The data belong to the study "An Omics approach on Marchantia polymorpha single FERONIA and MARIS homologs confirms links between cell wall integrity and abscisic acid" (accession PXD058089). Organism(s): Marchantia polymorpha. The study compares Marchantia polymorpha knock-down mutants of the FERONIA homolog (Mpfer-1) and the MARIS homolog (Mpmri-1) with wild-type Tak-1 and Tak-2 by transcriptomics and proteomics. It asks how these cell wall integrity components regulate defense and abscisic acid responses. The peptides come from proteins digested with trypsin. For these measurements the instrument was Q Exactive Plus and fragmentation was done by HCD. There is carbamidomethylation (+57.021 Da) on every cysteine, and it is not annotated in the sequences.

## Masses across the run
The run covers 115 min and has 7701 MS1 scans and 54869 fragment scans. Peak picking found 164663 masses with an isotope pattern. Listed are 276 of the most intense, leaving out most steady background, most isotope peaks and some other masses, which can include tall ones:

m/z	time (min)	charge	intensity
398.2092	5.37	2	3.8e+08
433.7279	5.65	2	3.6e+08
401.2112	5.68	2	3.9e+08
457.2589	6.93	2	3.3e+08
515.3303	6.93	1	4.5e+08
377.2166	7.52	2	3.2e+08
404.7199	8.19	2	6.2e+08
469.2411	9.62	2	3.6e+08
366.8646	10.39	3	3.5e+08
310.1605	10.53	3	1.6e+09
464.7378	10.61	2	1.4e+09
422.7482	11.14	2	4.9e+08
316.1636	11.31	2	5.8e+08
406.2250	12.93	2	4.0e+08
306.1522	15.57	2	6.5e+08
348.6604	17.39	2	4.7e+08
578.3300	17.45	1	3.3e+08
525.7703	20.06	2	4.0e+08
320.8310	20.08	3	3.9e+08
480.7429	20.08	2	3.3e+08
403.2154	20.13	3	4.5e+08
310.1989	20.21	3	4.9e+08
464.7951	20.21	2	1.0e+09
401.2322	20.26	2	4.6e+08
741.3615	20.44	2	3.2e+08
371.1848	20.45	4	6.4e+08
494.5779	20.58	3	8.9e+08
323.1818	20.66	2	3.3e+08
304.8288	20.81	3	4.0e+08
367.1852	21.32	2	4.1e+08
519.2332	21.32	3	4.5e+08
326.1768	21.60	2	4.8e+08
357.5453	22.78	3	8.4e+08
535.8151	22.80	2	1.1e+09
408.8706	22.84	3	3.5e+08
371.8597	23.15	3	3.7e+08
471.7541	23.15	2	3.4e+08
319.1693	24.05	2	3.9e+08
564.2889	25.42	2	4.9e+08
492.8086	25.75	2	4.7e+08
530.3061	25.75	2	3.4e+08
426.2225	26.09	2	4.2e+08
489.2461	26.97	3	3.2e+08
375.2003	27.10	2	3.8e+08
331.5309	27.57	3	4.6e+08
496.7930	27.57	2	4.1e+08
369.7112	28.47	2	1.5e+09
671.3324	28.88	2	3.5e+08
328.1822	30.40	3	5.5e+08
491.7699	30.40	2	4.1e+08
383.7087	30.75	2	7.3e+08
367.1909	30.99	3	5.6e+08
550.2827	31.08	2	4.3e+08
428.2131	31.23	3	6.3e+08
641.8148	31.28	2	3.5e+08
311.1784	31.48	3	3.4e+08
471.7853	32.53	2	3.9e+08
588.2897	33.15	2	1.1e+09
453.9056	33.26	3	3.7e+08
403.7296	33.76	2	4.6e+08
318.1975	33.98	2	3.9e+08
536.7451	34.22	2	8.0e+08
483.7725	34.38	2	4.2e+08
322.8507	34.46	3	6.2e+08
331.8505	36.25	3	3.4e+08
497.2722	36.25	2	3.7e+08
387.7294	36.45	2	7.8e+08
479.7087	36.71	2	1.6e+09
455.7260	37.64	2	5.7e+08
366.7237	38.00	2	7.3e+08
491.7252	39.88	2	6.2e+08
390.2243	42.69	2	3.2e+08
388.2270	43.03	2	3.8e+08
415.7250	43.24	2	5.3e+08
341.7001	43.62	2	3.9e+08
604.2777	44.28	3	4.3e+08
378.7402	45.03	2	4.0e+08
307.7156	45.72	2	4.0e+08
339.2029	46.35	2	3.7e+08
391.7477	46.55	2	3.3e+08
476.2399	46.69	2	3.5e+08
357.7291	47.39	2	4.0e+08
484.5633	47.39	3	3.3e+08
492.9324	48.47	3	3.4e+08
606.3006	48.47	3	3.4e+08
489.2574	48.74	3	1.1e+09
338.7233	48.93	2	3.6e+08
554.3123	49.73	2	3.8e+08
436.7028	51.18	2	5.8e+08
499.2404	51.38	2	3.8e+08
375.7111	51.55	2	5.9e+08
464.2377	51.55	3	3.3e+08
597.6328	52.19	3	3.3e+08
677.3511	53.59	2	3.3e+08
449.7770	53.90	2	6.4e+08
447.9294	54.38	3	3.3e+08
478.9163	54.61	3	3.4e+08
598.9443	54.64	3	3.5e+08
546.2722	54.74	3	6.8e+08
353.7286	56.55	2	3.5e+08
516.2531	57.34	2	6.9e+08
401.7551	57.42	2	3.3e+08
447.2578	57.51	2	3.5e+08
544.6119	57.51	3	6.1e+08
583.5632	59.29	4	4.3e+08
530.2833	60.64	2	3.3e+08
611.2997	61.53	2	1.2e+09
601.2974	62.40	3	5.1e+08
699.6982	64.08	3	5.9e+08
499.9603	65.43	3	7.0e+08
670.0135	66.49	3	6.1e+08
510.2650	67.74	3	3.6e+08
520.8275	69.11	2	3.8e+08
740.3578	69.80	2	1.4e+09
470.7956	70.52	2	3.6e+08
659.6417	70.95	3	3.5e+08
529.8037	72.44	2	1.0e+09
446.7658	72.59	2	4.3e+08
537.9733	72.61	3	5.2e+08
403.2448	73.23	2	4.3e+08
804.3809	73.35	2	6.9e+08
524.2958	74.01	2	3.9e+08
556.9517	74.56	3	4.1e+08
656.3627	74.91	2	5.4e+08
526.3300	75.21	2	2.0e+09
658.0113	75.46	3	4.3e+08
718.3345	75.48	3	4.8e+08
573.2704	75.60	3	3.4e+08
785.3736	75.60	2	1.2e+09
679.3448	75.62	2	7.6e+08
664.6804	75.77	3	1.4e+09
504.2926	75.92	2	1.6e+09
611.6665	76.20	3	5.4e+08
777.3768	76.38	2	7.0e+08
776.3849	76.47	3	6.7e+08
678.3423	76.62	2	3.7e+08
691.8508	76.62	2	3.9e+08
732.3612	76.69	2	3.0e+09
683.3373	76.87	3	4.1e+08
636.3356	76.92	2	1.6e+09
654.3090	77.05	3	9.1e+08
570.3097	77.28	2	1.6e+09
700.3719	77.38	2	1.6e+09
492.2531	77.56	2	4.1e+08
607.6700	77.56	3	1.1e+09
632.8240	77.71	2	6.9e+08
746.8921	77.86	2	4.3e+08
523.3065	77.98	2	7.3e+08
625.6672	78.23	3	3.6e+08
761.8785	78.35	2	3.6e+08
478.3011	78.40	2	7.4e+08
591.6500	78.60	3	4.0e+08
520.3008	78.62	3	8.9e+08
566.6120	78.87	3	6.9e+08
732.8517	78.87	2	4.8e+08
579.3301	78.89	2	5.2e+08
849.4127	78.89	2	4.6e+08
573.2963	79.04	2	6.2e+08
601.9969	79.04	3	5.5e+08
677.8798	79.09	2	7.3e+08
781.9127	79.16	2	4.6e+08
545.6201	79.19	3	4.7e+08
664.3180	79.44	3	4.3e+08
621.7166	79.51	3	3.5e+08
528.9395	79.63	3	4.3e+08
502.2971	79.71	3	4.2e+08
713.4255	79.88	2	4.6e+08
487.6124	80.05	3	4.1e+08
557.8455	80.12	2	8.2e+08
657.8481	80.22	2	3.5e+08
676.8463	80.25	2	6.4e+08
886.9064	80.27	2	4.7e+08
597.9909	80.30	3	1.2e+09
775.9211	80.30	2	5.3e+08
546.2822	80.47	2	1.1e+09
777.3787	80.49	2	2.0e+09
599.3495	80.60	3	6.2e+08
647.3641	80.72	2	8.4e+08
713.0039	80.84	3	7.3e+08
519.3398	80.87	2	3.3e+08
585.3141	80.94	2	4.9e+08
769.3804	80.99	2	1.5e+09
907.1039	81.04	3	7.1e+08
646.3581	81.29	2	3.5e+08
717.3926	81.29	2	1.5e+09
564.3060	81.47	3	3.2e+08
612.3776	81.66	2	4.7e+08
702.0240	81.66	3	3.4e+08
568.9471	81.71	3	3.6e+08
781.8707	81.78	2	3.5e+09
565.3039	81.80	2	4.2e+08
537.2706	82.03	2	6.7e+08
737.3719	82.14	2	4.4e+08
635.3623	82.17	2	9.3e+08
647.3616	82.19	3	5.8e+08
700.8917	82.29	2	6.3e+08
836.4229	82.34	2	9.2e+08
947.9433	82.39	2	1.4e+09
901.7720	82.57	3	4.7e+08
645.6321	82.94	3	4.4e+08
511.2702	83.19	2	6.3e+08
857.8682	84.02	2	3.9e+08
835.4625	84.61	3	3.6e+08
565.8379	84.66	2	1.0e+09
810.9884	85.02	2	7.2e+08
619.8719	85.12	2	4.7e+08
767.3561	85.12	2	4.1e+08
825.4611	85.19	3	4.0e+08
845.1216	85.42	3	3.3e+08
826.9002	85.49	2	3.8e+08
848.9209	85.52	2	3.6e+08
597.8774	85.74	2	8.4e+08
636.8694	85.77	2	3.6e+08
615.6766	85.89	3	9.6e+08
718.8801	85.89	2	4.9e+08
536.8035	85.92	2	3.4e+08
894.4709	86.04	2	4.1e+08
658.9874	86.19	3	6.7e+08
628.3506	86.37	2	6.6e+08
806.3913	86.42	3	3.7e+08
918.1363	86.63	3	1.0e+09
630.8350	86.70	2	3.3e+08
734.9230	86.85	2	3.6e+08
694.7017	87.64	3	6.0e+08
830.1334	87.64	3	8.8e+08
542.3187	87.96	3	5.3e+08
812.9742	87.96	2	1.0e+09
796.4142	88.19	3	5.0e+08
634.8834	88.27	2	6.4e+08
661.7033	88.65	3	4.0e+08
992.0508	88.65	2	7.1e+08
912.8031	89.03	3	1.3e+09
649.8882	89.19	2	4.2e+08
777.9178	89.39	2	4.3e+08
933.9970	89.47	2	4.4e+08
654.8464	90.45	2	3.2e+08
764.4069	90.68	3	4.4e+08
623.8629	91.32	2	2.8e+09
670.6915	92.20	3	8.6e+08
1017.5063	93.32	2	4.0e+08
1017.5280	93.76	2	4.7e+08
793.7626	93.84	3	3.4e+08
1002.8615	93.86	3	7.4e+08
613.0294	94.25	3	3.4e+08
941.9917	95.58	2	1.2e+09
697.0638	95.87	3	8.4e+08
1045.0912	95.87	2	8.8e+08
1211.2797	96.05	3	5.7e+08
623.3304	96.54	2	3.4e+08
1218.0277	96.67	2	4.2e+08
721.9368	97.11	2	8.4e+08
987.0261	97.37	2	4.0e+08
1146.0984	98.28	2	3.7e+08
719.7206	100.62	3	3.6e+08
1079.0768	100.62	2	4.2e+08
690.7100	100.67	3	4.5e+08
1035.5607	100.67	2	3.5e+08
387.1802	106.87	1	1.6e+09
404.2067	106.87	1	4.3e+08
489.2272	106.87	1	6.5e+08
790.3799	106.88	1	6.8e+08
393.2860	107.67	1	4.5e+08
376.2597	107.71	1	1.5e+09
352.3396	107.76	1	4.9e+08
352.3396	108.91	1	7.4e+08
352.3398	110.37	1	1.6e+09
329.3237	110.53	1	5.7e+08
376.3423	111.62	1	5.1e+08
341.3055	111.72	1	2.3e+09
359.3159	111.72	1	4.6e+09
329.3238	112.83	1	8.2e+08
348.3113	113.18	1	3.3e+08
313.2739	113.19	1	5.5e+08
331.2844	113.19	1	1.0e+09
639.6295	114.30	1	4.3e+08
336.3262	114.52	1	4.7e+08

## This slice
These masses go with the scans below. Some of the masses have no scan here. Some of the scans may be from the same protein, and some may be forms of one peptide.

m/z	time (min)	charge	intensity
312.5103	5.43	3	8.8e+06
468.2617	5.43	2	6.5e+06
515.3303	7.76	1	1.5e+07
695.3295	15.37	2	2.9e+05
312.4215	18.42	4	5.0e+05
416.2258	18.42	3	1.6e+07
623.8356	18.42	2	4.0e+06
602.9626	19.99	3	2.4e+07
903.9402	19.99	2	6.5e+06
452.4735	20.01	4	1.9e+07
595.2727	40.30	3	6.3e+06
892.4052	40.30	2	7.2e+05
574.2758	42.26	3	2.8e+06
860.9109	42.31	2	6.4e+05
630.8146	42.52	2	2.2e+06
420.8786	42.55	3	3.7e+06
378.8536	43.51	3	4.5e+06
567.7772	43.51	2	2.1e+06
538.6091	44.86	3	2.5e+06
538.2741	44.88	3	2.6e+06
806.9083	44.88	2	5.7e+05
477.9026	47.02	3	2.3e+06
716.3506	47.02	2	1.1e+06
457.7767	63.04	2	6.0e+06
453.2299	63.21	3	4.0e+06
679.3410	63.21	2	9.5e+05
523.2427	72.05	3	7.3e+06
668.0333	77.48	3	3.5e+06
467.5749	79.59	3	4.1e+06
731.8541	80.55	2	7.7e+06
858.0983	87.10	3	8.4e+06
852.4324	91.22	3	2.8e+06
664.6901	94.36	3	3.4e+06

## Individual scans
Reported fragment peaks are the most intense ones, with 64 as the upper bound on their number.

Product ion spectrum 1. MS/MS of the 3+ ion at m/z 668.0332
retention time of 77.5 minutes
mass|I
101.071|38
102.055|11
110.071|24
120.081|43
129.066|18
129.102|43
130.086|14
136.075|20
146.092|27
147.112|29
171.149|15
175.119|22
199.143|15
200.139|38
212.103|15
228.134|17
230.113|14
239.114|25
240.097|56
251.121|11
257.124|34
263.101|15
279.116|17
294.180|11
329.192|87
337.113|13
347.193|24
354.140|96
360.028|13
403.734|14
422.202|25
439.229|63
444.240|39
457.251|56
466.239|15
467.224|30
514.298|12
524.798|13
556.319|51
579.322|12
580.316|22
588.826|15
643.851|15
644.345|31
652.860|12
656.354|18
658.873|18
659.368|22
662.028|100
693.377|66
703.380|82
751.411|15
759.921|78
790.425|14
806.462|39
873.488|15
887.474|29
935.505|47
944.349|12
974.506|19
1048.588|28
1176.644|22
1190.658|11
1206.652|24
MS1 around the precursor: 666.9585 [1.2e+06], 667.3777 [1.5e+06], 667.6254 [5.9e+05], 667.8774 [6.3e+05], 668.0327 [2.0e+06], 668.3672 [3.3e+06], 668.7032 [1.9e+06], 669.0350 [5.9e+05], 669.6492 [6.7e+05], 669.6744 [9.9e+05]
Fragment assignments: y1 +R = 175.119, y3 +PG = 329.192, y4 +Q = 457.251, y5 +V = 556.319, y6 +H = 693.377, y6^2+ = 347.193, y7 +L = 806.462, y7^2+ = 403.734, y8 +E = 935.505, y9 +L = 1048.588, y9^2+ = 524.798, y10 +Q = 1176.644, y10^2+ = 588.826, y11^2+ +Q = 652.860, y12^2+ +T = 703.380, y13^2+ +L = 759.921, y15^2+ +NI = 873.488, b2 +QQ = 257.124, y11-H2O^2+ = 643.851, y11-NH3^2+ = 644.345, y13-NH3^2+ = 751.411, b2-H2O = 239.114, b2-NH3 = 240.097, b3-NH3 = 354.140, b4-H2O = 466.239, b4-NH3 = 467.224, b5-H2O = 579.322, a1 = 101.071, precursor-H2O^3+ = 662.028, int(NI-CO) = 200.139, int(TQ-H2O) = 212.103, int(NI) = 228.134, int(TQ) = 230.113, imm. E = 102.055, imm. H = 110.071
Best candidate: QQNILTQQLELHVQPGR [99%]
Protein: Glycosyltransferase (Mp_5g20210, A0AAF6BKC0)

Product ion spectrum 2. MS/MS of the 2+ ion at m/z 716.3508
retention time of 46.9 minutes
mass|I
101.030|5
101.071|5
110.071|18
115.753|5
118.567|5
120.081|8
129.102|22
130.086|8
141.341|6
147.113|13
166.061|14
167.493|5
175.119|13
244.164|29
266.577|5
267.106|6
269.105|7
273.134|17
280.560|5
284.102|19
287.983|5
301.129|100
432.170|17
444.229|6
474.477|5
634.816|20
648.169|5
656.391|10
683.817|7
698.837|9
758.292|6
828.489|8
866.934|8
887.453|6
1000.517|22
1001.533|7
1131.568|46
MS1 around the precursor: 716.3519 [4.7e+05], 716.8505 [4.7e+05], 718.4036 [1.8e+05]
Fragment assignments: y1 +K = 147.113, y2 +P = 244.164, y6 = 656.391, y8 +TA = 828.489, y10 +GD = 1000.517, y11 +M = 1131.568, y12^2+ +H = 634.816, b2 +YH = 301.129, b3 +M = 432.170, y1-H2O = 129.102, y1-NH3 = 130.086, b7-H2O = 758.292, a2 = 273.134, int(HM) = 269.105, imm. H = 110.071
Best candidate: YHMGDTAPITTPK [99%]
Protein: thermospermine synthase (AXG93_2167s1080, A0A176W456)

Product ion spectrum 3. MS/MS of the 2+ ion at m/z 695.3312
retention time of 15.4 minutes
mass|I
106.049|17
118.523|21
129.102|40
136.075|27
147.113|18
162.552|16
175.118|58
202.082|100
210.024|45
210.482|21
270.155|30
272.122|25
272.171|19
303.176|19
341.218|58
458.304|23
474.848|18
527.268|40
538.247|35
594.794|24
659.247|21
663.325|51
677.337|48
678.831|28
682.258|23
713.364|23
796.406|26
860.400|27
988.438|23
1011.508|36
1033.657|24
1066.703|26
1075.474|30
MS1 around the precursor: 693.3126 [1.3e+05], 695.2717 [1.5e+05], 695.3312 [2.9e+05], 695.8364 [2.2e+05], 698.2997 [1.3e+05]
Fragment assignments: y1 +R = 175.118, y2 +Q = 303.176, y4 +SH = 527.268, y6 +SV = 713.364, y7 +M[+15.9949] = 860.400, y9 +SQ = 1075.474, y9^2+ = 538.247, y10^2+ +I = 594.794, b2 +SN = 202.082, y7-CH4SO = 796.406, precursor-CH4SO^2+ = 663.325
Best candidate: SNISQM[+15.9949]SVSHQR [99%]
Protein: NERD domain-containing protein (AXG93_1130s1140, A0A176VHQ8)

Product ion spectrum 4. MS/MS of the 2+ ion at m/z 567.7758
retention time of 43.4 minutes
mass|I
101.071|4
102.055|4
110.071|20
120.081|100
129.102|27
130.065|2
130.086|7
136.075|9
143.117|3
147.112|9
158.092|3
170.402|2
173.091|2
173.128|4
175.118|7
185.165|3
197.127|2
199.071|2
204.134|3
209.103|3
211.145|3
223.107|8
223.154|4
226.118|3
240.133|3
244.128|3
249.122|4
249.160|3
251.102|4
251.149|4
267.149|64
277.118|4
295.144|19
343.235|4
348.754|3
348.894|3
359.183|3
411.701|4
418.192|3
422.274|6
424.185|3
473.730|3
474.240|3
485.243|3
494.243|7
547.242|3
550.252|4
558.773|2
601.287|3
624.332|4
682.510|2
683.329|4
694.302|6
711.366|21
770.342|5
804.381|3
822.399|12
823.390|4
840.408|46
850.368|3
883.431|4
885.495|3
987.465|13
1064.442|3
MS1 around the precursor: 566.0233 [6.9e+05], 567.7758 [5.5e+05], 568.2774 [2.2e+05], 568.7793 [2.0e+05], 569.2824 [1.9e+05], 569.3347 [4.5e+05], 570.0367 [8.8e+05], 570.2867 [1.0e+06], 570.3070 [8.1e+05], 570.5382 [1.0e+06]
Fragment assignments: y1 +K = 147.112, y3 +KF = 422.274, y5 +SD = 624.332, y6 +S = 711.366, y7 +E = 840.408, y8^2+ +F = 494.243, b2 +FF = 295.144, b3 +E = 424.185, y1-H2O = 129.102, y1-NH3 = 130.086, y7-H2O = 822.399, y7-H2O^2+ = 411.701, a2 = 267.149, precursor-H2O^2+ = 558.773, int(DK) = 244.128, int(FE-CO) = 249.122, int(FE) = 277.118, int(SSDK) = 418.192, imm. E = 102.055, imm. F = 120.081
Best candidate: FFESSDKFK [99%]
Protein: MACPF domain-containing protein (Mp_3g11590, A0AAF6AZR5)

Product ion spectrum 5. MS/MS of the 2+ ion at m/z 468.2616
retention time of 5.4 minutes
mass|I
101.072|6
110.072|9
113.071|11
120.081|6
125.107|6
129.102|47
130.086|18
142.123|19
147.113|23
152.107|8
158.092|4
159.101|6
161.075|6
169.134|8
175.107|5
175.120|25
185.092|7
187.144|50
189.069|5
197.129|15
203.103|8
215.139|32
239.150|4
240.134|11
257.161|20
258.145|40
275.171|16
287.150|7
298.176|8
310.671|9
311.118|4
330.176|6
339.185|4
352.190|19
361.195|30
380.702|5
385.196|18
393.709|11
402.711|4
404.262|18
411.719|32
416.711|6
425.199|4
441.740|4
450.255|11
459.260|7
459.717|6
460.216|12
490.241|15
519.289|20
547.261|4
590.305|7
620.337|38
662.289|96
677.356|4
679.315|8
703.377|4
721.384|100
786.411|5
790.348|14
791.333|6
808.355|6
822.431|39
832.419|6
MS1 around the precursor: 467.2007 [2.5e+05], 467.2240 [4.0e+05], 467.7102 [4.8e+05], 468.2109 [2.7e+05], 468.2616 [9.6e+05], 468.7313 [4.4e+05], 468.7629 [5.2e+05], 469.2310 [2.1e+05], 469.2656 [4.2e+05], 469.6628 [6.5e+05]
Fragment assignments: y1 +R = 175.120, y3 +TK = 404.262, y4 +D = 519.289, y5 +T = 620.337, y5^2+ = 310.671, y6 +T = 721.384, y6^2+ = 361.195, y7 +T = 822.431, y7^2+ = 411.719, b2 +LT = 215.139, y1-NH3 = 158.092, y6-H2O = 703.377, y6-H2O^2+ = 352.190, y7-H2O^2+ = 402.711, b2-H2O = 197.129, b3-H2O = 298.176, a2 = 187.144, precursor-H2O^2+ = 459.260, int(TT-CO) = 175.107, int(TT-H2O) = 185.092, int(TT) = 203.103
Best candidate: LTTTDTKR [99%]
Protein: MACPF domain-containing protein (Mp_3g11590, A0AAF6AZR5)
Another precursor seems to contribute: FRADGDQK/2 at m/z 468.73, with y1 = 147.113, y2 = 275.171, b4 = 490.241, b5 = 547.261, b6 = 662.289, b7 = 790.348

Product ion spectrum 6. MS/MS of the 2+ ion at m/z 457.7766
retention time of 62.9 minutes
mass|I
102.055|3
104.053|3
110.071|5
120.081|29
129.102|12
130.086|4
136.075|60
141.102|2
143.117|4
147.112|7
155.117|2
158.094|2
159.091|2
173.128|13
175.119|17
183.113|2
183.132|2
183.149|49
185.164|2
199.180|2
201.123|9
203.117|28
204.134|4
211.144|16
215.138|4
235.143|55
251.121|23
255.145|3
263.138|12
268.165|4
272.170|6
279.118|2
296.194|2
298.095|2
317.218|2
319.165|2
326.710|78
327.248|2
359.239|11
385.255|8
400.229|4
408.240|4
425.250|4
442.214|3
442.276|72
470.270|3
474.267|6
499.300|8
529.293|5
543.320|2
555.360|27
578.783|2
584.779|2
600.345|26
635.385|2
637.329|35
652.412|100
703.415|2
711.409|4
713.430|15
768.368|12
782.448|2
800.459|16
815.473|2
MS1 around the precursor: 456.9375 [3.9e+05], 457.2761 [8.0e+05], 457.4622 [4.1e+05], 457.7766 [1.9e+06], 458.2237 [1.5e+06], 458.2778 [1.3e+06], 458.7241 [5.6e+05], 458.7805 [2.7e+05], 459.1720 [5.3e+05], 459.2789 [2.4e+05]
Fragment assignments: y1 +R = 175.119, y3 +PL = 385.255, y4 +G = 442.276, y5 +I = 555.360, y6 +P = 652.412, y6^2+ = 326.710, y7 +Y = 815.473, y7^2+ = 408.240, b2 +VY = 263.138, y1-NH3 = 158.094, y4-NH3 = 425.250, y6-NH3 = 635.385, a2 = 235.143, int(PI-CO) = 183.149, int(PI) = 211.144, int(PIG) = 268.165, imm. Y = 136.075
Best candidate: VYPIGPLR [98%]
Protein: Glycosyltransferase (Mp_5g20210, A0AAF6BKC0)
Another precursor seems to contribute: FMYDLAR/2 at m/z 458.22, with b2 = 279.118, y3 = 359.239, y4 = 474.267, y5 = 637.329, y6 = 768.368

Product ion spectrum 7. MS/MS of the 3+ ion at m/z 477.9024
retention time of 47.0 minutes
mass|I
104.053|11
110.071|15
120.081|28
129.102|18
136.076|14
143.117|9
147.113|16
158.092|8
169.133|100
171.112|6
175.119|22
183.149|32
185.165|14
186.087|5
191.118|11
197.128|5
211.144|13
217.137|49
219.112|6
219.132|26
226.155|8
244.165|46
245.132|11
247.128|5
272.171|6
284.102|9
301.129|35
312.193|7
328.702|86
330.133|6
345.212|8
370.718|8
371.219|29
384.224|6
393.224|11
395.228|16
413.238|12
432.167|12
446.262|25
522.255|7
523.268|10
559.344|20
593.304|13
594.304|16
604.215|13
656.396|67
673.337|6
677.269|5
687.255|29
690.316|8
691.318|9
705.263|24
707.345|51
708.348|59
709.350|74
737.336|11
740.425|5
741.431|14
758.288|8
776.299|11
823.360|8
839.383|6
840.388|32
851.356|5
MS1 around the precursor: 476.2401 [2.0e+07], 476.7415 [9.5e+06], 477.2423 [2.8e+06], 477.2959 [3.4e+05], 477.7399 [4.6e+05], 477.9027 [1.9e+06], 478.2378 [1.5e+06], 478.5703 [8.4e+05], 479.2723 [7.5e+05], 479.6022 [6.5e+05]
The same neutral mass as scan 2, at another charge and at about the same time. The peaks in common include that scan's b2, b3, y1, y2 and y6.
Fragment assignments: y1 +K = 147.113, y2 +P = 244.165, y3 +T = 345.212, y4 +T = 446.262, y5 +I = 559.344, y6 +P = 656.396, y6^2+ = 328.702, b2 +YH = 301.129, b3 +M = 432.167, b5 +GD = 604.215, b6 +T = 705.263, b7 +A = 776.299, y1-H2O = 129.102, y2-H2O = 226.155, b6-H2O = 687.255, b7-H2O = 758.288, a6 = 677.269, int(PIT) = 312.193, int(PITT) = 413.238, imm. M = 104.053, imm. H = 110.071, imm. Y = 136.076
Best candidate: YHMGDTAPITTPK [99%]
Protein: thermospermine synthase (AXG93_2167s1080, A0A176W456)

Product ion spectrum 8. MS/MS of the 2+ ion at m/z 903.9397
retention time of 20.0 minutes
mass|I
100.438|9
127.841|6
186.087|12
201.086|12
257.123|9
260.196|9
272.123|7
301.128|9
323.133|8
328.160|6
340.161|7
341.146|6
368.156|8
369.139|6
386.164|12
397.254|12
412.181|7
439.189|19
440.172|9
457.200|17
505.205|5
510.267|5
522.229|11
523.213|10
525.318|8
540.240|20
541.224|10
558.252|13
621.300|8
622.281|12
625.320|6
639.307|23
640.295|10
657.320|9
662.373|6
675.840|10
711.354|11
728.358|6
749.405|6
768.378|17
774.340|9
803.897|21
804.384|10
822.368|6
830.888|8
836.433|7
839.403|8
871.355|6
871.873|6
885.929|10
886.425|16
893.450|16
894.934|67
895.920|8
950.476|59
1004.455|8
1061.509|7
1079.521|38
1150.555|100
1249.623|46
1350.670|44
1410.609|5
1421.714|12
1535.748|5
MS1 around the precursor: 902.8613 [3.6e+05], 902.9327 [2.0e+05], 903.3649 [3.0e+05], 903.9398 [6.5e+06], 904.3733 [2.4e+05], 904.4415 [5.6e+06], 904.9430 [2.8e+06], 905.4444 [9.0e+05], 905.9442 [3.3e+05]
Fragment assignments: y2 +LK = 260.196, y3 +H = 397.254, y4 +Q = 525.318, y5 +H = 662.373, y6 +S = 749.405, y7 +S = 836.433, y8 +G = 893.450, y9 +G = 950.476, y10 +E = 1079.521, y11 +A = 1150.555, y12 +V = 1249.623, y12^2+ = 625.320, y13 +T = 1350.670, y13^2+ = 675.840, y14 +A = 1421.714, y14^2+ = 711.354, y15 +N = 1535.748, y15^2+ = 768.378, y16^2+ +A = 803.897, y17^2+ +A = 839.403, b2 +EA = 201.086, b3 +A = 272.123, b4 +N = 386.164, b5 +A = 457.200, b6 +T = 558.252, b7 +V = 657.320, b8 +A = 728.358, b15 = 1410.609, b16^2+ +H = 774.340, b17^2+ +L = 830.888, y10-H2O = 1061.509, b4-H2O = 368.156, b4-NH3 = 369.139, b5-H2O = 439.189, b5-NH3 = 440.172, b6-H2O = 540.240, b6-NH3 = 541.224, b7-H2O = 639.307, b7-NH3 = 640.295, b17-NH3^2+ = 822.368, precursor-H2O^2+ = 894.934, int(AN) = 186.087, int(AAN) = 257.123, int(AANA) = 328.160
Best candidate: EAANATVAEGGSSHQHLK [99%]
Protein: Glycosyltransferase (Mp_5g20210, A0AAF6BKC0)

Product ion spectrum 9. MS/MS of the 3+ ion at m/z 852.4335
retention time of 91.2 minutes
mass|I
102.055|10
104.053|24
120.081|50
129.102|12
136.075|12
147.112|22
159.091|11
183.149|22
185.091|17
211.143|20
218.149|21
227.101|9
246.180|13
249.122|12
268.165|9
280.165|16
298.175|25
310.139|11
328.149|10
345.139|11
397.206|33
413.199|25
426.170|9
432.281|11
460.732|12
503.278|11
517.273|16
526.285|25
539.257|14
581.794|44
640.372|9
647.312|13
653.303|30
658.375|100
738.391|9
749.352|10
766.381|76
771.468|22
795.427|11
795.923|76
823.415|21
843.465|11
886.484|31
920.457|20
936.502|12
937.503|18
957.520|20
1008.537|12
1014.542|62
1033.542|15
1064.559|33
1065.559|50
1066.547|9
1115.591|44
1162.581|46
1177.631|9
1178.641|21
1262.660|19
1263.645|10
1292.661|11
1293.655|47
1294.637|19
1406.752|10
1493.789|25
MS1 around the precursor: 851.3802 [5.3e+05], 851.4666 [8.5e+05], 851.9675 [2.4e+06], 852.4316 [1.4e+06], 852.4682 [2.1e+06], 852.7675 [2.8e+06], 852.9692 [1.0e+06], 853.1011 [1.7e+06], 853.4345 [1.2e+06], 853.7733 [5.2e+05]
Fragment assignments: y1 +K = 147.112, y2 +A = 218.149, y4 +TI = 432.281, y6 +PE = 658.375, y8 +DI = 886.484, y9 +A = 957.520, y10 +G = 1014.542, y11 +T = 1115.591, y12 +F = 1262.660, y20^2+ = 1065.559, y23^3+ +NSH = 823.415, b4 = 426.170, b5 +I = 539.257, b6 +N = 653.303, b7 +L = 766.381, b9 +PG = 920.457, b9^2+ = 460.732, b10 +L = 1033.542, b10^2+ = 517.273, b11 +E = 1162.581, b11^2+ = 581.794, b12^2+ +M = 647.312, y1-H2O = 129.102, b7-NH3 = 749.352, a7 = 738.391, int(LP-CO) = 183.149, int(LP) = 211.143, int(PE) = 227.101, int(FT) = 249.122, int(LPG) = 268.165, int(PET-H2O) = 310.139, int(PET) = 328.149, int(TGAD) = 345.139, int(PGLE) = 397.206, imm. E = 102.055, imm. M = 104.053, imm. F = 120.081
Best candidate: SNSHINLPGLEMFTGADIPETIAK [99%]
Protein: Glycosyltransferase (Mp_5g20210, A0AAF6BKC0)

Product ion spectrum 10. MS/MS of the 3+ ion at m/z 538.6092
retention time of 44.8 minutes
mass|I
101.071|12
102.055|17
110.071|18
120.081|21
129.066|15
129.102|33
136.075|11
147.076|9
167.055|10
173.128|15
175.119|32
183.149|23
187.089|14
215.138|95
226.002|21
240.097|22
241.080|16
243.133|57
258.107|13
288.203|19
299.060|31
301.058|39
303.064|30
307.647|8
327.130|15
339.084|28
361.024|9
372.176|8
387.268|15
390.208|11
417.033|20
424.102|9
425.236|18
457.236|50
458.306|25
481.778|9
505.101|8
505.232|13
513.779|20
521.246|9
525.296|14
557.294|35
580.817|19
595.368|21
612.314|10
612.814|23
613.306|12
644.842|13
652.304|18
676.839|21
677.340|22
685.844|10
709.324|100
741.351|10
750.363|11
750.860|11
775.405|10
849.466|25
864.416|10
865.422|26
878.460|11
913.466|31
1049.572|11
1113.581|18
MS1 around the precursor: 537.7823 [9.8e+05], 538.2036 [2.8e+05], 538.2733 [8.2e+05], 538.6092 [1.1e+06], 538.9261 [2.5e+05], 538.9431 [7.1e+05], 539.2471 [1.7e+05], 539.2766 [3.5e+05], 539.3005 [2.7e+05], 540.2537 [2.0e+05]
Fragment assignments: y1 +R = 175.119, y2 +L = 288.203, y3 +V = 387.268, y4 +A = 458.306, y5 +H = 595.368, y8 +GNM[+15.9949] = 913.466, y8^2+ = 457.236, y9^2+ +L = 513.779, y10 +S = 1113.581, y10^2+ = 557.294, y12^2+ +EQ = 685.844, y13^2+ +E = 750.363, b2 +IE = 243.133, b3 +E = 372.176, y8-CH4SO = 849.466, y8-CH4SO^2+ = 425.236, y9-CH4SO^2+ = 481.778, y10-CH4SO^2+ = 525.296, y11-H2O^2+ = 612.314, y11-NH3^2+ = 612.814, y12-H2O^2+ = 676.839, a2 = 215.138, int(EQ-H2O) = 240.097, int(EQ) = 258.107, imm. Q = 101.071, imm. E = 102.055, imm. H = 110.071, y12-H2O^2+ isotope = 677.340, y13^2+ isotope = 750.860
Best candidate: IEEQSLGNM[+15.9949]HAVLR as its M+1 isotope [99%]
Protein: Nucleoporin Nup54 alpha-helical domain-containing protein (AXG93_3104s1010, A0A176WRW9)

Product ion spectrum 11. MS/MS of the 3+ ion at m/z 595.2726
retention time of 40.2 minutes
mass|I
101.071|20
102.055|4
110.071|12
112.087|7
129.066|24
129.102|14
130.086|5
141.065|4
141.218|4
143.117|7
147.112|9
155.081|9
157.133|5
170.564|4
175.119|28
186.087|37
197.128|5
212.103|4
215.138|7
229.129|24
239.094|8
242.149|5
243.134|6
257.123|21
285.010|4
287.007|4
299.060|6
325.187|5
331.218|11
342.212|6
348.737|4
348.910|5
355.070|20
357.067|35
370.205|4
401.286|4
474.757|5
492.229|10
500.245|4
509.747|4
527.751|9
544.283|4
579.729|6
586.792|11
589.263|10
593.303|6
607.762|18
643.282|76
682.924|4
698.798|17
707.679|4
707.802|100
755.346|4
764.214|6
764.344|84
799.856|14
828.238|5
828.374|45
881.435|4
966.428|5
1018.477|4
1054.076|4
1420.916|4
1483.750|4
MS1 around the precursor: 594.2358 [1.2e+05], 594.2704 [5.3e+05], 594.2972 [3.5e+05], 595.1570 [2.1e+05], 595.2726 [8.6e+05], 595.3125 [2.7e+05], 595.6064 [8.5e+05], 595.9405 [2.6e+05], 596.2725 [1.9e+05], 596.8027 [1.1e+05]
Fragment assignments: y1 +R = 175.119, y2 +R = 331.218, y8^2+ = 492.229, y9^2+ +A = 527.751, y10^2+ +C = 607.762, y11^2+ +A = 643.282, y12^2+ +E = 707.802, y13^2+ +L = 764.344, y14^2+ +A = 799.856, y15^2+ +G = 828.374, b2 +GA = 129.066, b3 +G = 186.087, b4 +A = 257.123, b5 +L = 370.205, y8-NH3 = 966.428, y12-H2O^2+ = 698.798, y13-H2O^2+ = 755.346, a2 = 101.071, a4 = 229.129, a5 = 342.212, precursor-H2O^3+ = 589.263, int(LE-CO) = 215.138, int(GAL) = 242.149, int(LE) = 243.134, imm. E = 102.055, imm. R-NH3 = 112.087
Best candidate: GAGALEACAGYSESERR [99%]
Protein: MACPF domain-containing protein (Mp_3g11590, A0AAF6AZR5)

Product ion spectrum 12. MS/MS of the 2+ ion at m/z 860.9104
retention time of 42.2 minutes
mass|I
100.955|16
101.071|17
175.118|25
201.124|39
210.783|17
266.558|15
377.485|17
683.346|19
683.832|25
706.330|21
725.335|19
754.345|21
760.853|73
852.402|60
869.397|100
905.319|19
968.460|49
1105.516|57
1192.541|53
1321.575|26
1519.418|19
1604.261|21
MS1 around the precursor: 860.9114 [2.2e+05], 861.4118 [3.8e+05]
Fragment assignments: y1 +R = 175.118, y6 = 706.330, y7 +Y = 869.397, y8 +V = 968.460, y9 +H = 1105.516, y10 +S = 1192.541, y12^2+ +QE = 725.335, y13^2+ +A = 760.853, b2 +SL = 201.124, precursor-NH3^2+ = 852.402, imm. Q = 101.071
Best candidate: SLAQESHVYTEETAR [99%]
Protein: thermospermine synthase (AXG93_2167s1080, A0A176W456)

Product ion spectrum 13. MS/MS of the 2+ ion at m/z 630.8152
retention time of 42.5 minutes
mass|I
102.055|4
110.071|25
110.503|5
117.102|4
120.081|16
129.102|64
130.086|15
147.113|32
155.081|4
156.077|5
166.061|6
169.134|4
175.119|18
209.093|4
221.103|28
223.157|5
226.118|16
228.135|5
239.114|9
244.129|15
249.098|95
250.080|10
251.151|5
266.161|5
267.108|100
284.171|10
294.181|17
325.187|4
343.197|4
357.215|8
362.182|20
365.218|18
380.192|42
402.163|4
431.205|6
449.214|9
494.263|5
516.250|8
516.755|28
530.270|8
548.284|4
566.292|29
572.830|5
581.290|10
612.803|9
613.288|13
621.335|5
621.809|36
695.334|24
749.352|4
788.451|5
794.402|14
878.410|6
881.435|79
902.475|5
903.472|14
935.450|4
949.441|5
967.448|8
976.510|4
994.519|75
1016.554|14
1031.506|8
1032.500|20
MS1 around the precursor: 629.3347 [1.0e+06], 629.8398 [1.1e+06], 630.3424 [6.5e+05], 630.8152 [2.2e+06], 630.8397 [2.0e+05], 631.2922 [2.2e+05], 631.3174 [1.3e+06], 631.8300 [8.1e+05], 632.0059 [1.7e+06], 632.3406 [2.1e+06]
Fragment assignments: y1 +K = 147.113, y2 +F = 294.181, y3 +A = 365.218, y4 +E = 494.263, y5 +S = 581.290, y6 +N = 695.334, y7 +V = 794.402, y8 +S = 881.435, y9 +L = 994.519, b2 +EH = 267.108, b3 +L = 380.192, b5 +SV = 566.292, b9 = 967.448, y1-H2O = 129.102, y1-NH3 = 130.086, y9-H2O = 976.510, b2-H2O = 249.098, b3-H2O = 362.182, b4-H2O = 449.214, b5-H2O = 548.284, b7-H2O = 749.352, b9-H2O = 949.441, a1 = 102.055, a2 = 239.114, precursor-H2O^2+ = 621.809, int(HL-CO) = 223.157, int(HL) = 251.151, int(NSEA) = 402.163, imm. H = 110.071, imm. F = 120.081
Best candidate: EHLSVNSEAFK [99%]
Protein: thermospermine synthase (AXG93_2167s1080, A0A176W456)

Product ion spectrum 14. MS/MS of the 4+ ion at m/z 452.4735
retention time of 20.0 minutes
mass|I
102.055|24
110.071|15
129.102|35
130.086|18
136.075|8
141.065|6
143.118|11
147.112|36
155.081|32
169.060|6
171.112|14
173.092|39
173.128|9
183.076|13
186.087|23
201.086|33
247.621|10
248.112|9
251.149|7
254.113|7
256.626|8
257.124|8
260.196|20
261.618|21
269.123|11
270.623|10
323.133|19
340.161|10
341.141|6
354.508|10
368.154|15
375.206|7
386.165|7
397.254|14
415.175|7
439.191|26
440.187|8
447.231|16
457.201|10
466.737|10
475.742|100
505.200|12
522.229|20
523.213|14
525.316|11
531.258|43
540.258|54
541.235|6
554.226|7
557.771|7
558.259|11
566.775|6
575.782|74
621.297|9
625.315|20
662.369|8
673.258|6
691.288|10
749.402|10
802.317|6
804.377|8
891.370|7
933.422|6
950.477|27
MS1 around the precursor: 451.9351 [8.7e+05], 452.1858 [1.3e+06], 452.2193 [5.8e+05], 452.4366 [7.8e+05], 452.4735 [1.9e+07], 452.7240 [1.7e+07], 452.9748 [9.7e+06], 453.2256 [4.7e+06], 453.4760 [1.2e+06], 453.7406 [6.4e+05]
Same neutral mass as scan 8, in a different charge state and at about the same time. Recurring here: that scan's b5, y2, y3, y4, y5, y6, y9 and y12^2+.
Fragment assignments: y1 +K = 147.112, y2 +L = 260.196, y3 +H = 397.254, y4 +Q = 525.316, y5 +H = 662.369, y6 +S = 749.402, y6^2+ = 375.206, y8^2+ +GS = 447.231, y9 +G = 950.477, y9^2+ = 475.742, y10^2+ +E = 540.258, y11^2+ +A = 575.782, y12^2+ +V = 625.315, b2 +EA = 201.086, b4 +AN = 386.165, b5 +A = 457.201, y1-H2O = 129.102, y1-NH3 = 130.086, y9-H2O^2+ = 466.737, y10-H2O^2+ = 531.258, y11-H2O^2+ = 566.775, b2-H2O = 183.076, b3-H2O = 254.113, b4-H2O = 368.154, b5-H2O = 439.191, a1 = 102.055, a2 = 173.092, int(VA-CO) = 143.118, int(VA) = 171.112, int(AN) = 186.087, int(HL) = 251.149, int(AAN) = 257.124, int(SSHQ) = 440.187, imm. H = 110.071
Best candidate: EAANATVAEGGSSHQHLK [99%]
Protein: Glycosyltransferase (Mp_5g20210, A0AAF6BKC0)

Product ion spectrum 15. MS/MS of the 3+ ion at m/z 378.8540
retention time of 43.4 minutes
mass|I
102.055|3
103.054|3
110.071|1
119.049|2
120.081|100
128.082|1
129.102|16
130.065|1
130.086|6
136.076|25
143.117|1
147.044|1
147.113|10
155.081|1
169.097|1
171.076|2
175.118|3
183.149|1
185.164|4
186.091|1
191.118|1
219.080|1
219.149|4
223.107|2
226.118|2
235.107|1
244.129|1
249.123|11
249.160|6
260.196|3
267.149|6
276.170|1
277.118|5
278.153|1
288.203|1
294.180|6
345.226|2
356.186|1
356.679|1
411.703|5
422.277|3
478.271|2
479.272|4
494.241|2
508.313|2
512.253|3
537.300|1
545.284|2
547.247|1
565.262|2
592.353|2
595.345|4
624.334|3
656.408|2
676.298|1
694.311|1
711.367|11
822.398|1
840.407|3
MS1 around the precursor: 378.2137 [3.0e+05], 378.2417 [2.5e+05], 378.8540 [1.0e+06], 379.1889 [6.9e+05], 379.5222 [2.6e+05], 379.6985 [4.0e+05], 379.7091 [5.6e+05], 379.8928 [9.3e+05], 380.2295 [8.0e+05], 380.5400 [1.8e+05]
The same neutral mass as scan 4, in a different charge state and at about the same time. Shared peaks include scan 4's y1, y3, y5, y6, y7 and y8^2+.
Fragment assignments: y1 +K = 147.113, y2 +F = 294.180, y3 +K = 422.277, y4 +D = 537.300, y5 +S = 624.334, y6 +S = 711.367, y6^2+ = 356.186, y7 +E = 840.407, y8^2+ +F = 494.241, y1-H2O = 129.102, y1-NH3 = 130.086, y2-H2O = 276.170, y7-H2O = 822.398, y7-H2O^2+ = 411.703, a2 = 267.149, int(DK) = 244.129, int(FE-CO) = 249.123, int(FE) = 277.118, imm. E = 102.055, imm. F = 120.081
Best candidate: FFESSDKFK [99%]
Protein: MACPF domain-containing protein (Mp_3g11590, A0AAF6AZR5)

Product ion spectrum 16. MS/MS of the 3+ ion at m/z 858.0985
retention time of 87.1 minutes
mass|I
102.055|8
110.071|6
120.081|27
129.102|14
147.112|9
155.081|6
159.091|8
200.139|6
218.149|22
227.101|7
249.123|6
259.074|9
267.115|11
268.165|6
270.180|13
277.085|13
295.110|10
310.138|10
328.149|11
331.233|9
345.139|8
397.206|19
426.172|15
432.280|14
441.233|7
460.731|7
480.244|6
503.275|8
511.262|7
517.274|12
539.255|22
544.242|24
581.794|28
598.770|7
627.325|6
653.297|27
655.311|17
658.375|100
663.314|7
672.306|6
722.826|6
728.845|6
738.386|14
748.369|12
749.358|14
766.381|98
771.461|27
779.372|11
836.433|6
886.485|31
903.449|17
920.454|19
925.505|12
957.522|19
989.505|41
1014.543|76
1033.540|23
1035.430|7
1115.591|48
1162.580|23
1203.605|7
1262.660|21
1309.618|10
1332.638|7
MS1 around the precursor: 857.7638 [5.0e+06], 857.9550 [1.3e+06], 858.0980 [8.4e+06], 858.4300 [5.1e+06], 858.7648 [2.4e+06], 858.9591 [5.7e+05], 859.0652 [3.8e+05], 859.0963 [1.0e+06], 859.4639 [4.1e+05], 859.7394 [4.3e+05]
Fragment assignments: y1 +K = 147.112, y2 +A = 218.149, y3 +I = 331.233, y4 +T = 432.280, y6 +PE = 658.375, y7 +I = 771.461, y8 +D = 886.485, y9 +A = 957.522, y10 +G = 1014.543, y11 +T = 1115.591, y12 +F = 1262.660, y17^2+ = 903.449, b4 = 426.172, b5 +I = 539.255, b6 +N = 653.297, b7 +L = 766.381, b9 +PG = 920.454, b9^2+ = 460.731, b10 +L = 1033.540, b10^2+ = 517.274, b11 +E = 1162.580, b11^2+ = 581.794, b12 +M[+15.9949] = 1309.618, b12^2+ = 655.311, b13^2+ +F = 728.845, b14^2+ +T = 779.372, y1-H2O = 129.102, y2-H2O = 200.139, b7-H2O = 748.369, b7-NH3 = 749.358, a5 = 511.262, a7 = 738.386, precursor-CH4SO^3+ = 836.433, int(PG) = 155.081, int(PE) = 227.101, int(FT) = 249.123, int(EM[+15.9949]-H2O) = 259.074, int(M[+15.9949]F-CO) = 267.115, int(LPG) = 268.165, int(EM[+15.9949]) = 277.085, int(M[+15.9949]F) = 295.110, int(PET-H2O) = 310.138, int(PET) = 328.149, int(TGAD) = 345.139, int(PGLE) = 397.206, int(IPET) = 441.233, int(PGLEM[+15.9949]) = 544.242, imm. E = 102.055, imm. H = 110.071, imm. F = 120.081
Best candidate: SNSHINLPGLEM[+15.9949]FTGADIPETIAK as its M+1 isotope [99%]
Protein: Glycosyltransferase (Mp_5g20210, A0AAF6BKC0)

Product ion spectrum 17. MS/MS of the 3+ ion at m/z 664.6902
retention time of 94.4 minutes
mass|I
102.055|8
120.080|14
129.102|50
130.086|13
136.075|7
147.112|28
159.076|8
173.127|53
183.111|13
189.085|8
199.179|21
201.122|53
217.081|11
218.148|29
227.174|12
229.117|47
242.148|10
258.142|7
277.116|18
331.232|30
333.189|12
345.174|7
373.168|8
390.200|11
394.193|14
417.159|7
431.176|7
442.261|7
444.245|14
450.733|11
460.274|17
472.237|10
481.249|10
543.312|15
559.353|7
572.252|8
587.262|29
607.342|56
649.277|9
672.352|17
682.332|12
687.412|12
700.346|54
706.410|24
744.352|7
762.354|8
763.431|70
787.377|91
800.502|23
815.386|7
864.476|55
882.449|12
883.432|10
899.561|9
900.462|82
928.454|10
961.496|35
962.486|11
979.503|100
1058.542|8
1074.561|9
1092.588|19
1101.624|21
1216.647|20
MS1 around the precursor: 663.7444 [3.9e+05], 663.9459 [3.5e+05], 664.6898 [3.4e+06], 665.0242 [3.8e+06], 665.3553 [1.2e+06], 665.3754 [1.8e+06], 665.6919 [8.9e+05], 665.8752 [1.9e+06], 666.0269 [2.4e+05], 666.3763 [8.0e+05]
Fragment assignments: y1 +K = 147.112, y2 +A = 218.148, y3 +L = 331.232, y4 +E = 460.274, y5 +F = 607.342, y6 +V = 706.410, y7 +G = 763.431, y8 +T = 864.476, y9 +D = 979.503, y10 +L = 1092.588, b2 +TV = 201.122, b4 +KD = 444.245, b5 +V = 543.312, b6 +E = 672.352, b7 +D = 787.377, b7^2+ = 394.193, b8 +L = 900.462, b8^2+ = 450.733, y1-H2O = 129.102, y1-NH3 = 130.086, y4-H2O = 442.261, y9-H2O = 961.496, y9-NH3 = 962.486, y9-H2O^2+ = 481.249, b2-H2O = 183.111, b8-H2O = 882.449, b8-NH3 = 883.432, a2 = 173.127, int(TG) = 159.076, int(DT-CO) = 189.085, int(LL-CO) = 199.179, int(DT) = 217.081, int(LL) = 227.174, int(TGV) = 258.142, int(FE) = 277.116, int(DTGV) = 373.168, int(FEL) = 390.200, int(KDVE) = 472.237, imm. E = 102.055, imm. F = 120.080
Best candidate: TVKDVEDLLDTGVFELAK [99%]
Protein: Peptidase S49 domain-containing protein (AXG93_458s1030, A0A176VXB6)
Another precursor seems to contribute: IDSDVLQLLWK/2 at m/z 665.37, with b2 = 229.117, y2 = 333.189, b4 = 431.176, y4 = 559.353, y5 = 687.412, y6 = 800.502, y7 = 899.561, y9 = 1101.624, y10 = 1216.647

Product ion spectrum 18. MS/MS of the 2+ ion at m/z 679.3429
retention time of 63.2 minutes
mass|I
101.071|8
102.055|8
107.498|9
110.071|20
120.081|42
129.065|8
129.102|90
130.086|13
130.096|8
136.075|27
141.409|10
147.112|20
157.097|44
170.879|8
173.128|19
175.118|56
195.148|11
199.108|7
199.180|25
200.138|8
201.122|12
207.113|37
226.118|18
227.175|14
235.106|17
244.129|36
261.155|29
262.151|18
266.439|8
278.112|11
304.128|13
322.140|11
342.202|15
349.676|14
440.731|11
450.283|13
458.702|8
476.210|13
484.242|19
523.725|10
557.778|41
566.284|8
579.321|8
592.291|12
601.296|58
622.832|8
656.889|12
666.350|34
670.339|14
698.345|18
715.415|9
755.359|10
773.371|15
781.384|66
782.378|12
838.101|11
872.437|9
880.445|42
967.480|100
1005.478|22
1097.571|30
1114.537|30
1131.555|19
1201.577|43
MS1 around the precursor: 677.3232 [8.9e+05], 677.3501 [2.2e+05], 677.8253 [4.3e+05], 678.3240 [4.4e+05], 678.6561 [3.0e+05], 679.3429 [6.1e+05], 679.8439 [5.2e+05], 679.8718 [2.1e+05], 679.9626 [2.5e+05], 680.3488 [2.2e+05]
Fragment assignments: y1 +R = 175.118, y3 +FK = 450.283, y4 +E = 579.321, y5 +S = 666.350, y6 +D = 781.384, y7 +V = 880.445, y7^2+ = 440.731, y8 +S = 967.480, y8^2+ = 484.242, y9 +F = 1114.537, y9^2+ = 557.778, y10 +S = 1201.577, y10^2+ = 601.296, b2 +GV = 157.097, b3 +S = 244.129, b11^2+ = 592.291, b3-H2O = 226.118, a2 = 129.102, precursor-H2O^2+ = 670.339, int(SF-CO) = 207.113, int(SF) = 235.106, int(SFS-H2O) = 304.128, int(SFS) = 322.140, imm. E = 102.055, imm. F = 120.081
Best candidate: GVSFSVDSEFKR [99%]
Protein: MACPF domain-containing protein (Mp_3g11590, A0AAF6AZR5)

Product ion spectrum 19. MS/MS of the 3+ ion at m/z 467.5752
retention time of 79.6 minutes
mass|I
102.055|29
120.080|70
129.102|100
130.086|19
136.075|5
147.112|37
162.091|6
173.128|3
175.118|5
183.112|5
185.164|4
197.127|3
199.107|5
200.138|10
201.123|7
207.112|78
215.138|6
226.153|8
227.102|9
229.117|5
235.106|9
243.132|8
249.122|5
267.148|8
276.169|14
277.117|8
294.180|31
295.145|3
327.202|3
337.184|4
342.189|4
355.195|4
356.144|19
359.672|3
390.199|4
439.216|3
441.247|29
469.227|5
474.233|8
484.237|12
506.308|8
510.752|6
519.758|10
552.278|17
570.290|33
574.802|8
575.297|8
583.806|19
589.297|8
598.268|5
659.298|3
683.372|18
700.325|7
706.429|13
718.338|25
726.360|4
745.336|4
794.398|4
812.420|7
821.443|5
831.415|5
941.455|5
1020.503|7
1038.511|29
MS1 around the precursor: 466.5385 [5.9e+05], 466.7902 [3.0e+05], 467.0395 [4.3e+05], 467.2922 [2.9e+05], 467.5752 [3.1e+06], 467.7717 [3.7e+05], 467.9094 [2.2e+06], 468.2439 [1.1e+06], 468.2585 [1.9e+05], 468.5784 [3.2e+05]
Fragment assignments: y1 +K = 147.112, y2 +F = 294.180, y3 +F = 441.247, y4 +E = 570.290, y5 +L = 683.372, y5^2+ = 342.189, y6 +E = 812.420, y7 +E = 941.455, y8 +P = 1038.511, y8^2+ = 519.758, y9^2+ +K = 583.806, b2 +SF = 235.106, b5 +KPE = 589.297, b6 +E = 718.338, b6^2+ = 359.672, b7 +L = 831.415, y1-H2O = 129.102, y1-NH3 = 130.086, y2-H2O = 276.169, y4-H2O = 552.278, y6-H2O = 794.398, y8-H2O = 1020.503, y8-H2O^2+ = 510.752, y9-H2O^2+ = 574.802, y9-NH3^2+ = 575.297, b6-H2O = 700.325, a2 = 207.112, int(PE-CO) = 199.107, int(EL-CO) = 215.138, int(KP) = 226.153, int(PE) = 227.102, int(EL) = 243.132, int(EF-CO) = 249.122, int(FF-CO) = 267.148, int(EF) = 277.117, int(FF) = 295.145, int(KPE-H2O) = 337.184, int(KPE) = 355.195, int(PEE) = 356.144, int(LEF) = 390.199, int(PEEL) = 469.227, int(KPEE) = 484.237, int(PEELE) = 598.268, int(PEELEF) = 745.336, imm. E = 102.055, imm. F = 120.080
Best candidate: SFKPEELEFFK [99%]
Protein: Peptidase S49 domain-containing protein (AXG93_458s1030, A0A176VXB6)

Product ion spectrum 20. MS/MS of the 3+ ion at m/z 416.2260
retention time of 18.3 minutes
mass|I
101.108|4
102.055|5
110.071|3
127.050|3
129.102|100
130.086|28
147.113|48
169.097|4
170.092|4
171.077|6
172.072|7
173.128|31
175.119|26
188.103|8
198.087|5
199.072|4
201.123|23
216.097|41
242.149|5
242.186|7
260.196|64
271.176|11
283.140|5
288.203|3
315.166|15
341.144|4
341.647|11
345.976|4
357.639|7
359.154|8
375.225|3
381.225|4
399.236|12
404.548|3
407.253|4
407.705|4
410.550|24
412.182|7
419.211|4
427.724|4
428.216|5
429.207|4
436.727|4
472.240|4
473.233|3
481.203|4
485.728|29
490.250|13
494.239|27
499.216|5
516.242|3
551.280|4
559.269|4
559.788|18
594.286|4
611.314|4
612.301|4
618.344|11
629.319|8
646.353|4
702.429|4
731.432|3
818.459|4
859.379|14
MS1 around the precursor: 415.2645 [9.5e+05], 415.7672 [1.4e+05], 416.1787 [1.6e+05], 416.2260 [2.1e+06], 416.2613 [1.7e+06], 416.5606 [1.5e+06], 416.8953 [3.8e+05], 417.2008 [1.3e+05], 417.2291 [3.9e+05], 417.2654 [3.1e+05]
Fragment assignments: y1 +K = 147.113, y2 +L = 260.196, y3 +D = 375.225, y4 +D = 490.250, y5 +K = 618.344, y6 +L = 731.432, y7 +S = 818.459, y10^2+ +GNE = 559.788, b4 = 429.207, b5 +S = 516.242, b6 +L = 629.319, b6^2+ = 315.166, b8^2+ +KD = 436.727, b9^2+ +D = 494.239, y1-H2O = 129.102, y1-NH3 = 130.086, y2-H2O = 242.186, y4-H2O = 472.240, b2-NH3 = 169.097, b3-NH3 = 283.140, b4-NH3 = 412.182, b5-NH3 = 499.216, b6-H2O = 611.314, b6-NH3 = 612.301, b8-H2O^2+ = 427.724, b8-NH3^2+ = 428.216, b9-NH3^2+ = 485.728, a1 = 101.108, precursor-NH3^3+ = 410.550, int(GN) = 172.072, int(SL-CO) = 173.128, int(SL) = 201.123, int(KDD) = 359.154, imm. E = 102.055
Best candidate: KGNESLKDDLK [99%]
Protein: Uncharacterized protein (AXG93_625s1040, A0A176VF04)

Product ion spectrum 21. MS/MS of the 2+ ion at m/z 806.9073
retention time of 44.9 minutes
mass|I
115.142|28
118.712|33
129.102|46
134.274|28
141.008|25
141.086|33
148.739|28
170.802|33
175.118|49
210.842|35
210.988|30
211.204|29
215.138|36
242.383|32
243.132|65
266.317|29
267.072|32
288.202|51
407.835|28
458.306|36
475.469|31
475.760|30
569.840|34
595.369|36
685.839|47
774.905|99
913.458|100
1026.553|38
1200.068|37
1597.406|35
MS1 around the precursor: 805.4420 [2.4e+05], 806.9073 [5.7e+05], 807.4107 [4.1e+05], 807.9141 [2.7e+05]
Fragment assignments: y1 +R = 175.118, y2 +L = 288.202, y4 +AV = 458.306, y5 +H = 595.369, y8 +GNM[+15.9949] = 913.458, y9 +L = 1026.553, y12^2+ +EQS = 685.839, b2 +IE = 243.132, a2 = 215.138, precursor-CH4SO^2+ = 774.905
Best candidate: IEEQSLGNM[+15.9949]HAVLR [95%]
Protein: Nucleoporin Nup54 alpha-helical domain-containing protein (AXG93_3104s1010, A0A176WRW9)

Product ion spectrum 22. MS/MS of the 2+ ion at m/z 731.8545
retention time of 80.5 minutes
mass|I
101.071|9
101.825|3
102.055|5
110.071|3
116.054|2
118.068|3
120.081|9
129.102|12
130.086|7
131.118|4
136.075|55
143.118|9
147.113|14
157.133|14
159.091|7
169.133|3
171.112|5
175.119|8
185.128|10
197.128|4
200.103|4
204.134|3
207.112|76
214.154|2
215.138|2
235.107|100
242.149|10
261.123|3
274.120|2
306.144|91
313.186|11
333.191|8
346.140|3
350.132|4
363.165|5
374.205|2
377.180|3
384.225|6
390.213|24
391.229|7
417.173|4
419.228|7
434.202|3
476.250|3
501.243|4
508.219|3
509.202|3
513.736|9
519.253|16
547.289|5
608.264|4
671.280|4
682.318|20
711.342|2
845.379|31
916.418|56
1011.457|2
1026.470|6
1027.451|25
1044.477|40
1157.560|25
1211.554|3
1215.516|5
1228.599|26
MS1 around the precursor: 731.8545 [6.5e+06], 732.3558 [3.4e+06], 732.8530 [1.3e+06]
Fragment assignments: y1 +K = 147.113, y2 +W = 333.191, y3 +G = 390.213, y4 +E = 519.253, y5 +Y = 682.318, y6 +Y = 845.379, y7 +A = 916.418, y8 +Q = 1044.477, y9 +L = 1157.560, y10 +A = 1228.599, b2 +AY = 235.107, b3 +A = 306.144, b4 +L = 419.228, b5 +Q = 547.289, y1-H2O = 129.102, y1-NH3 = 130.086, y4-H2O = 501.243, y8-H2O = 1026.470, y8-NH3 = 1027.451, y8-H2O^2+ = 513.736, a2 = 207.112, int(AL-CO) = 157.133, int(AL) = 185.128, int(QA) = 200.103, int(LQ-CO) = 214.154, int(LQ) = 242.149, int(ALQ) = 313.186, int(YEG) = 350.132, int(QAY) = 363.165, int(ALQA) = 384.225, int(YALQ) = 476.250, imm. Q = 101.071, imm. E = 102.055, imm. Y = 136.075, imm. W = 159.091
Best candidate: AYALQAYYEGWK [99%]
Protein: MACPF domain-containing protein (Mp_3g11590, A0AAF6AZR5)

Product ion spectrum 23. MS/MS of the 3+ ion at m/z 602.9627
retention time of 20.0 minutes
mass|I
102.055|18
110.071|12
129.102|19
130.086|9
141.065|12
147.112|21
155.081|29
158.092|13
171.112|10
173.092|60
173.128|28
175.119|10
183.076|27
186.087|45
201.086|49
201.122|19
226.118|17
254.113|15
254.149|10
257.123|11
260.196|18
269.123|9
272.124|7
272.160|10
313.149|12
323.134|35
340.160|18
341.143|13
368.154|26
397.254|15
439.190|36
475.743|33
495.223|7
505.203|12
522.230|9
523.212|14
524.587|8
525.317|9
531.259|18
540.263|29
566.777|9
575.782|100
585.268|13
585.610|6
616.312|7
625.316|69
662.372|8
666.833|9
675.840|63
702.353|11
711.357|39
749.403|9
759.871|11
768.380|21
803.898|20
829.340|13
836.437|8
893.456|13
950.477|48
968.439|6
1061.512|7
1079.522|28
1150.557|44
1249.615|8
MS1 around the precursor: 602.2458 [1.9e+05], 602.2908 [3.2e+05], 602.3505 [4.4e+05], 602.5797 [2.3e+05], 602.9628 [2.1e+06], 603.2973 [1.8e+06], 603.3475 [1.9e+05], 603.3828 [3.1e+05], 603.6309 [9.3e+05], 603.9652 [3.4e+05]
The same neutral mass as scan 14, in a different charge state and at about the same time. Recurring here: that scan's y4, y5, y6, y9, y9^2+, y10^2+, y11^2+ and y12^2+.
Fragment assignments: y1 +K = 147.112, y2 +L = 260.196, y3 +H = 397.254, y4 +Q = 525.317, y5 +H = 662.372, y6 +S = 749.403, y7 +S = 836.437, y8 +G = 893.456, y9 +G = 950.477, y9^2+ = 475.743, y10 +E = 1079.522, y10^2+ = 540.263, y11 +A = 1150.557, y11^2+ = 575.782, y12 +V = 1249.615, y12^2+ = 625.316, y13^2+ +T = 675.840, y14^2+ +A = 711.357, y15^2+ +N = 768.380, y16^2+ +A = 803.898, b2 +EA = 201.086, b3 +A = 272.124, y1-H2O = 129.102, y1-NH3 = 130.086, y10-H2O = 1061.512, y10-H2O^2+ = 531.259, y11-H2O^2+ = 566.777, y12-H2O^2+ = 616.312, y13-H2O^2+ = 666.833, y14-H2O^2+ = 702.353, y15-NH3^2+ = 759.871, b2-H2O = 183.076, b3-H2O = 254.113, b4-H2O = 368.154, b5-H2O = 439.190, a1 = 102.055, a2 = 173.092, int(AN-CO) = 158.092, int(VA) = 171.112, int(TV-CO) = 173.128, int(AN) = 186.087, int(TV) = 201.122, int(ATV-H2O) = 254.149, int(AAN) = 257.123, int(ATV) = 272.160, imm. H = 110.071
Best candidate: EAANATVAEGGSSHQHLK [99%]
Protein: Glycosyltransferase (Mp_5g20210, A0AAF6BKC0)

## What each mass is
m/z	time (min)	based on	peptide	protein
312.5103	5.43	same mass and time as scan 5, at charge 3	LTTTDTKR	MACPF domain-containing protein (A0AAF6AZR5)
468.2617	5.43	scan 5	LTTTDTKR	MACPF domain-containing protein (A0AAF6AZR5)
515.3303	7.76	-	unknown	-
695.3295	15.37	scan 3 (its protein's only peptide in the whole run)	SNISQM[+15.9949]SVSHQR	NERD domain-containing protein (A0A176VHQ8) (rests on one peptide)
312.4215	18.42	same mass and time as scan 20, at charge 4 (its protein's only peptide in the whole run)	KGNESLKDDLK	Uncharacterized protein (A0A176VF04) (rests on one peptide)
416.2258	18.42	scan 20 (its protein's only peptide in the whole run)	KGNESLKDDLK	Uncharacterized protein (A0A176VF04) (rests on one peptide)
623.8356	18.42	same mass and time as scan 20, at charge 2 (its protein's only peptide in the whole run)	KGNESLKDDLK	Uncharacterized protein (A0A176VF04) (rests on one peptide)
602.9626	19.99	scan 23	EAANATVAEGGSSHQHLK	Glycosyltransferase (A0AAF6BKC0)
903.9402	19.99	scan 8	EAANATVAEGGSSHQHLK	Glycosyltransferase (A0AAF6BKC0)
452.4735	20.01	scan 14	EAANATVAEGGSSHQHLK	Glycosyltransferase (A0AAF6BKC0)
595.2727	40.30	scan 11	GAGALEACAGYSESERR	MACPF domain-containing protein (A0AAF6AZR5)
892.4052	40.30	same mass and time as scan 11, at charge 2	GAGALEACAGYSESERR	MACPF domain-containing protein (A0AAF6AZR5)
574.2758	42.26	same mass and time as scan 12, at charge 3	SLAQESHVYTEETAR	thermospermine synthase (A0A176W456)
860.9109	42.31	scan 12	SLAQESHVYTEETAR	thermospermine synthase (A0A176W456)
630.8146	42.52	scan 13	EHLSVNSEAFK	thermospermine synthase (A0A176W456)
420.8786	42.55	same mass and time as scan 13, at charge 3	EHLSVNSEAFK	thermospermine synthase (A0A176W456)
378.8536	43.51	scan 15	FFESSDKFK	MACPF domain-containing protein (A0AAF6AZR5)
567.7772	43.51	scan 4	FFESSDKFK	MACPF domain-containing protein (A0AAF6AZR5)
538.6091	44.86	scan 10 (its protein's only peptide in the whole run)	IEEQSLGNM[+15.9949]HAVLR as its M+1 isotope	Nucleoporin Nup54 alpha-helical domain-containing protein (A0A176WRW9) (rests on one peptide)
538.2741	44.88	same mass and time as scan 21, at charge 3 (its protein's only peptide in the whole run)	IEEQSLGNM[+15.9949]HAVLR	Nucleoporin Nup54 alpha-helical domain-containing protein (A0A176WRW9) (rests on one peptide)
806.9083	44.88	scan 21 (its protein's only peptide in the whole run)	IEEQSLGNM[+15.9949]HAVLR	Nucleoporin Nup54 alpha-helical domain-containing protein (A0A176WRW9) (rests on one peptide)
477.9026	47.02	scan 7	YHMGDTAPITTPK	thermospermine synthase (A0A176W456)
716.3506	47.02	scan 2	YHMGDTAPITTPK	thermospermine synthase (A0A176W456)
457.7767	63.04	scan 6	VYPIGPLR	Glycosyltransferase (A0AAF6BKC0)
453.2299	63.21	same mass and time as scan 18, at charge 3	GVSFSVDSEFKR	MACPF domain-containing protein (A0AAF6AZR5)
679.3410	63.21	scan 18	GVSFSVDSEFKR	MACPF domain-containing protein (A0AAF6AZR5)
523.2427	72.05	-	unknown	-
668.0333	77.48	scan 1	QQNILTQQLELHVQPGR	Glycosyltransferase (A0AAF6BKC0)
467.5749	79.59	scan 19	SFKPEELEFFK	Peptidase S49 domain-containing protein (A0A176VXB6)
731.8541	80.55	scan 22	AYALQAYYEGWK	MACPF domain-containing protein (A0AAF6AZR5)
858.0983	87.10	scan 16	SNSHINLPGLEM[+15.9949]FTGADIPETIAK as its M+1 isotope	Glycosyltransferase (A0AAF6BKC0)
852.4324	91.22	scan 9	SNSHINLPGLEMFTGADIPETIAK	Glycosyltransferase (A0AAF6BKC0)
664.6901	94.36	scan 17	TVKDVEDLLDTGVFELAK	Peptidase S49 domain-containing protein (A0A176VXB6)

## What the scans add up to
- Scans 1, 6, 8, 9, 14, 16 and 23: 4 peptides of Glycosyltransferase (Mp_5g20210, A0AAF6BKC0). These scans cover residues 161-184, 214-230, 235-242 and 437-454 of its 471 residues.
- Scans 2, 7, 12 and 13: 3 peptides of thermospermine synthase (AXG93_2167s1080, A0A176W456). These scans cover residues 31-43, 180-190 and 346-360 of its 372 residues.
- Scans 4, 5, 11, 15, 18 and 22: 5 peptides of MACPF domain-containing protein (Mp_3g11590, A0AAF6AZR5). These scans cover residues 139-147, 162-173, 286-302, 307-314 and 375-386 of its 536 residues.
- Scans 17 and 19: 2 peptides of Peptidase S49 domain-containing protein (AXG93_458s1030, A0A176VXB6). These scans cover residues 476-493 and 695-705 of its 854 residues.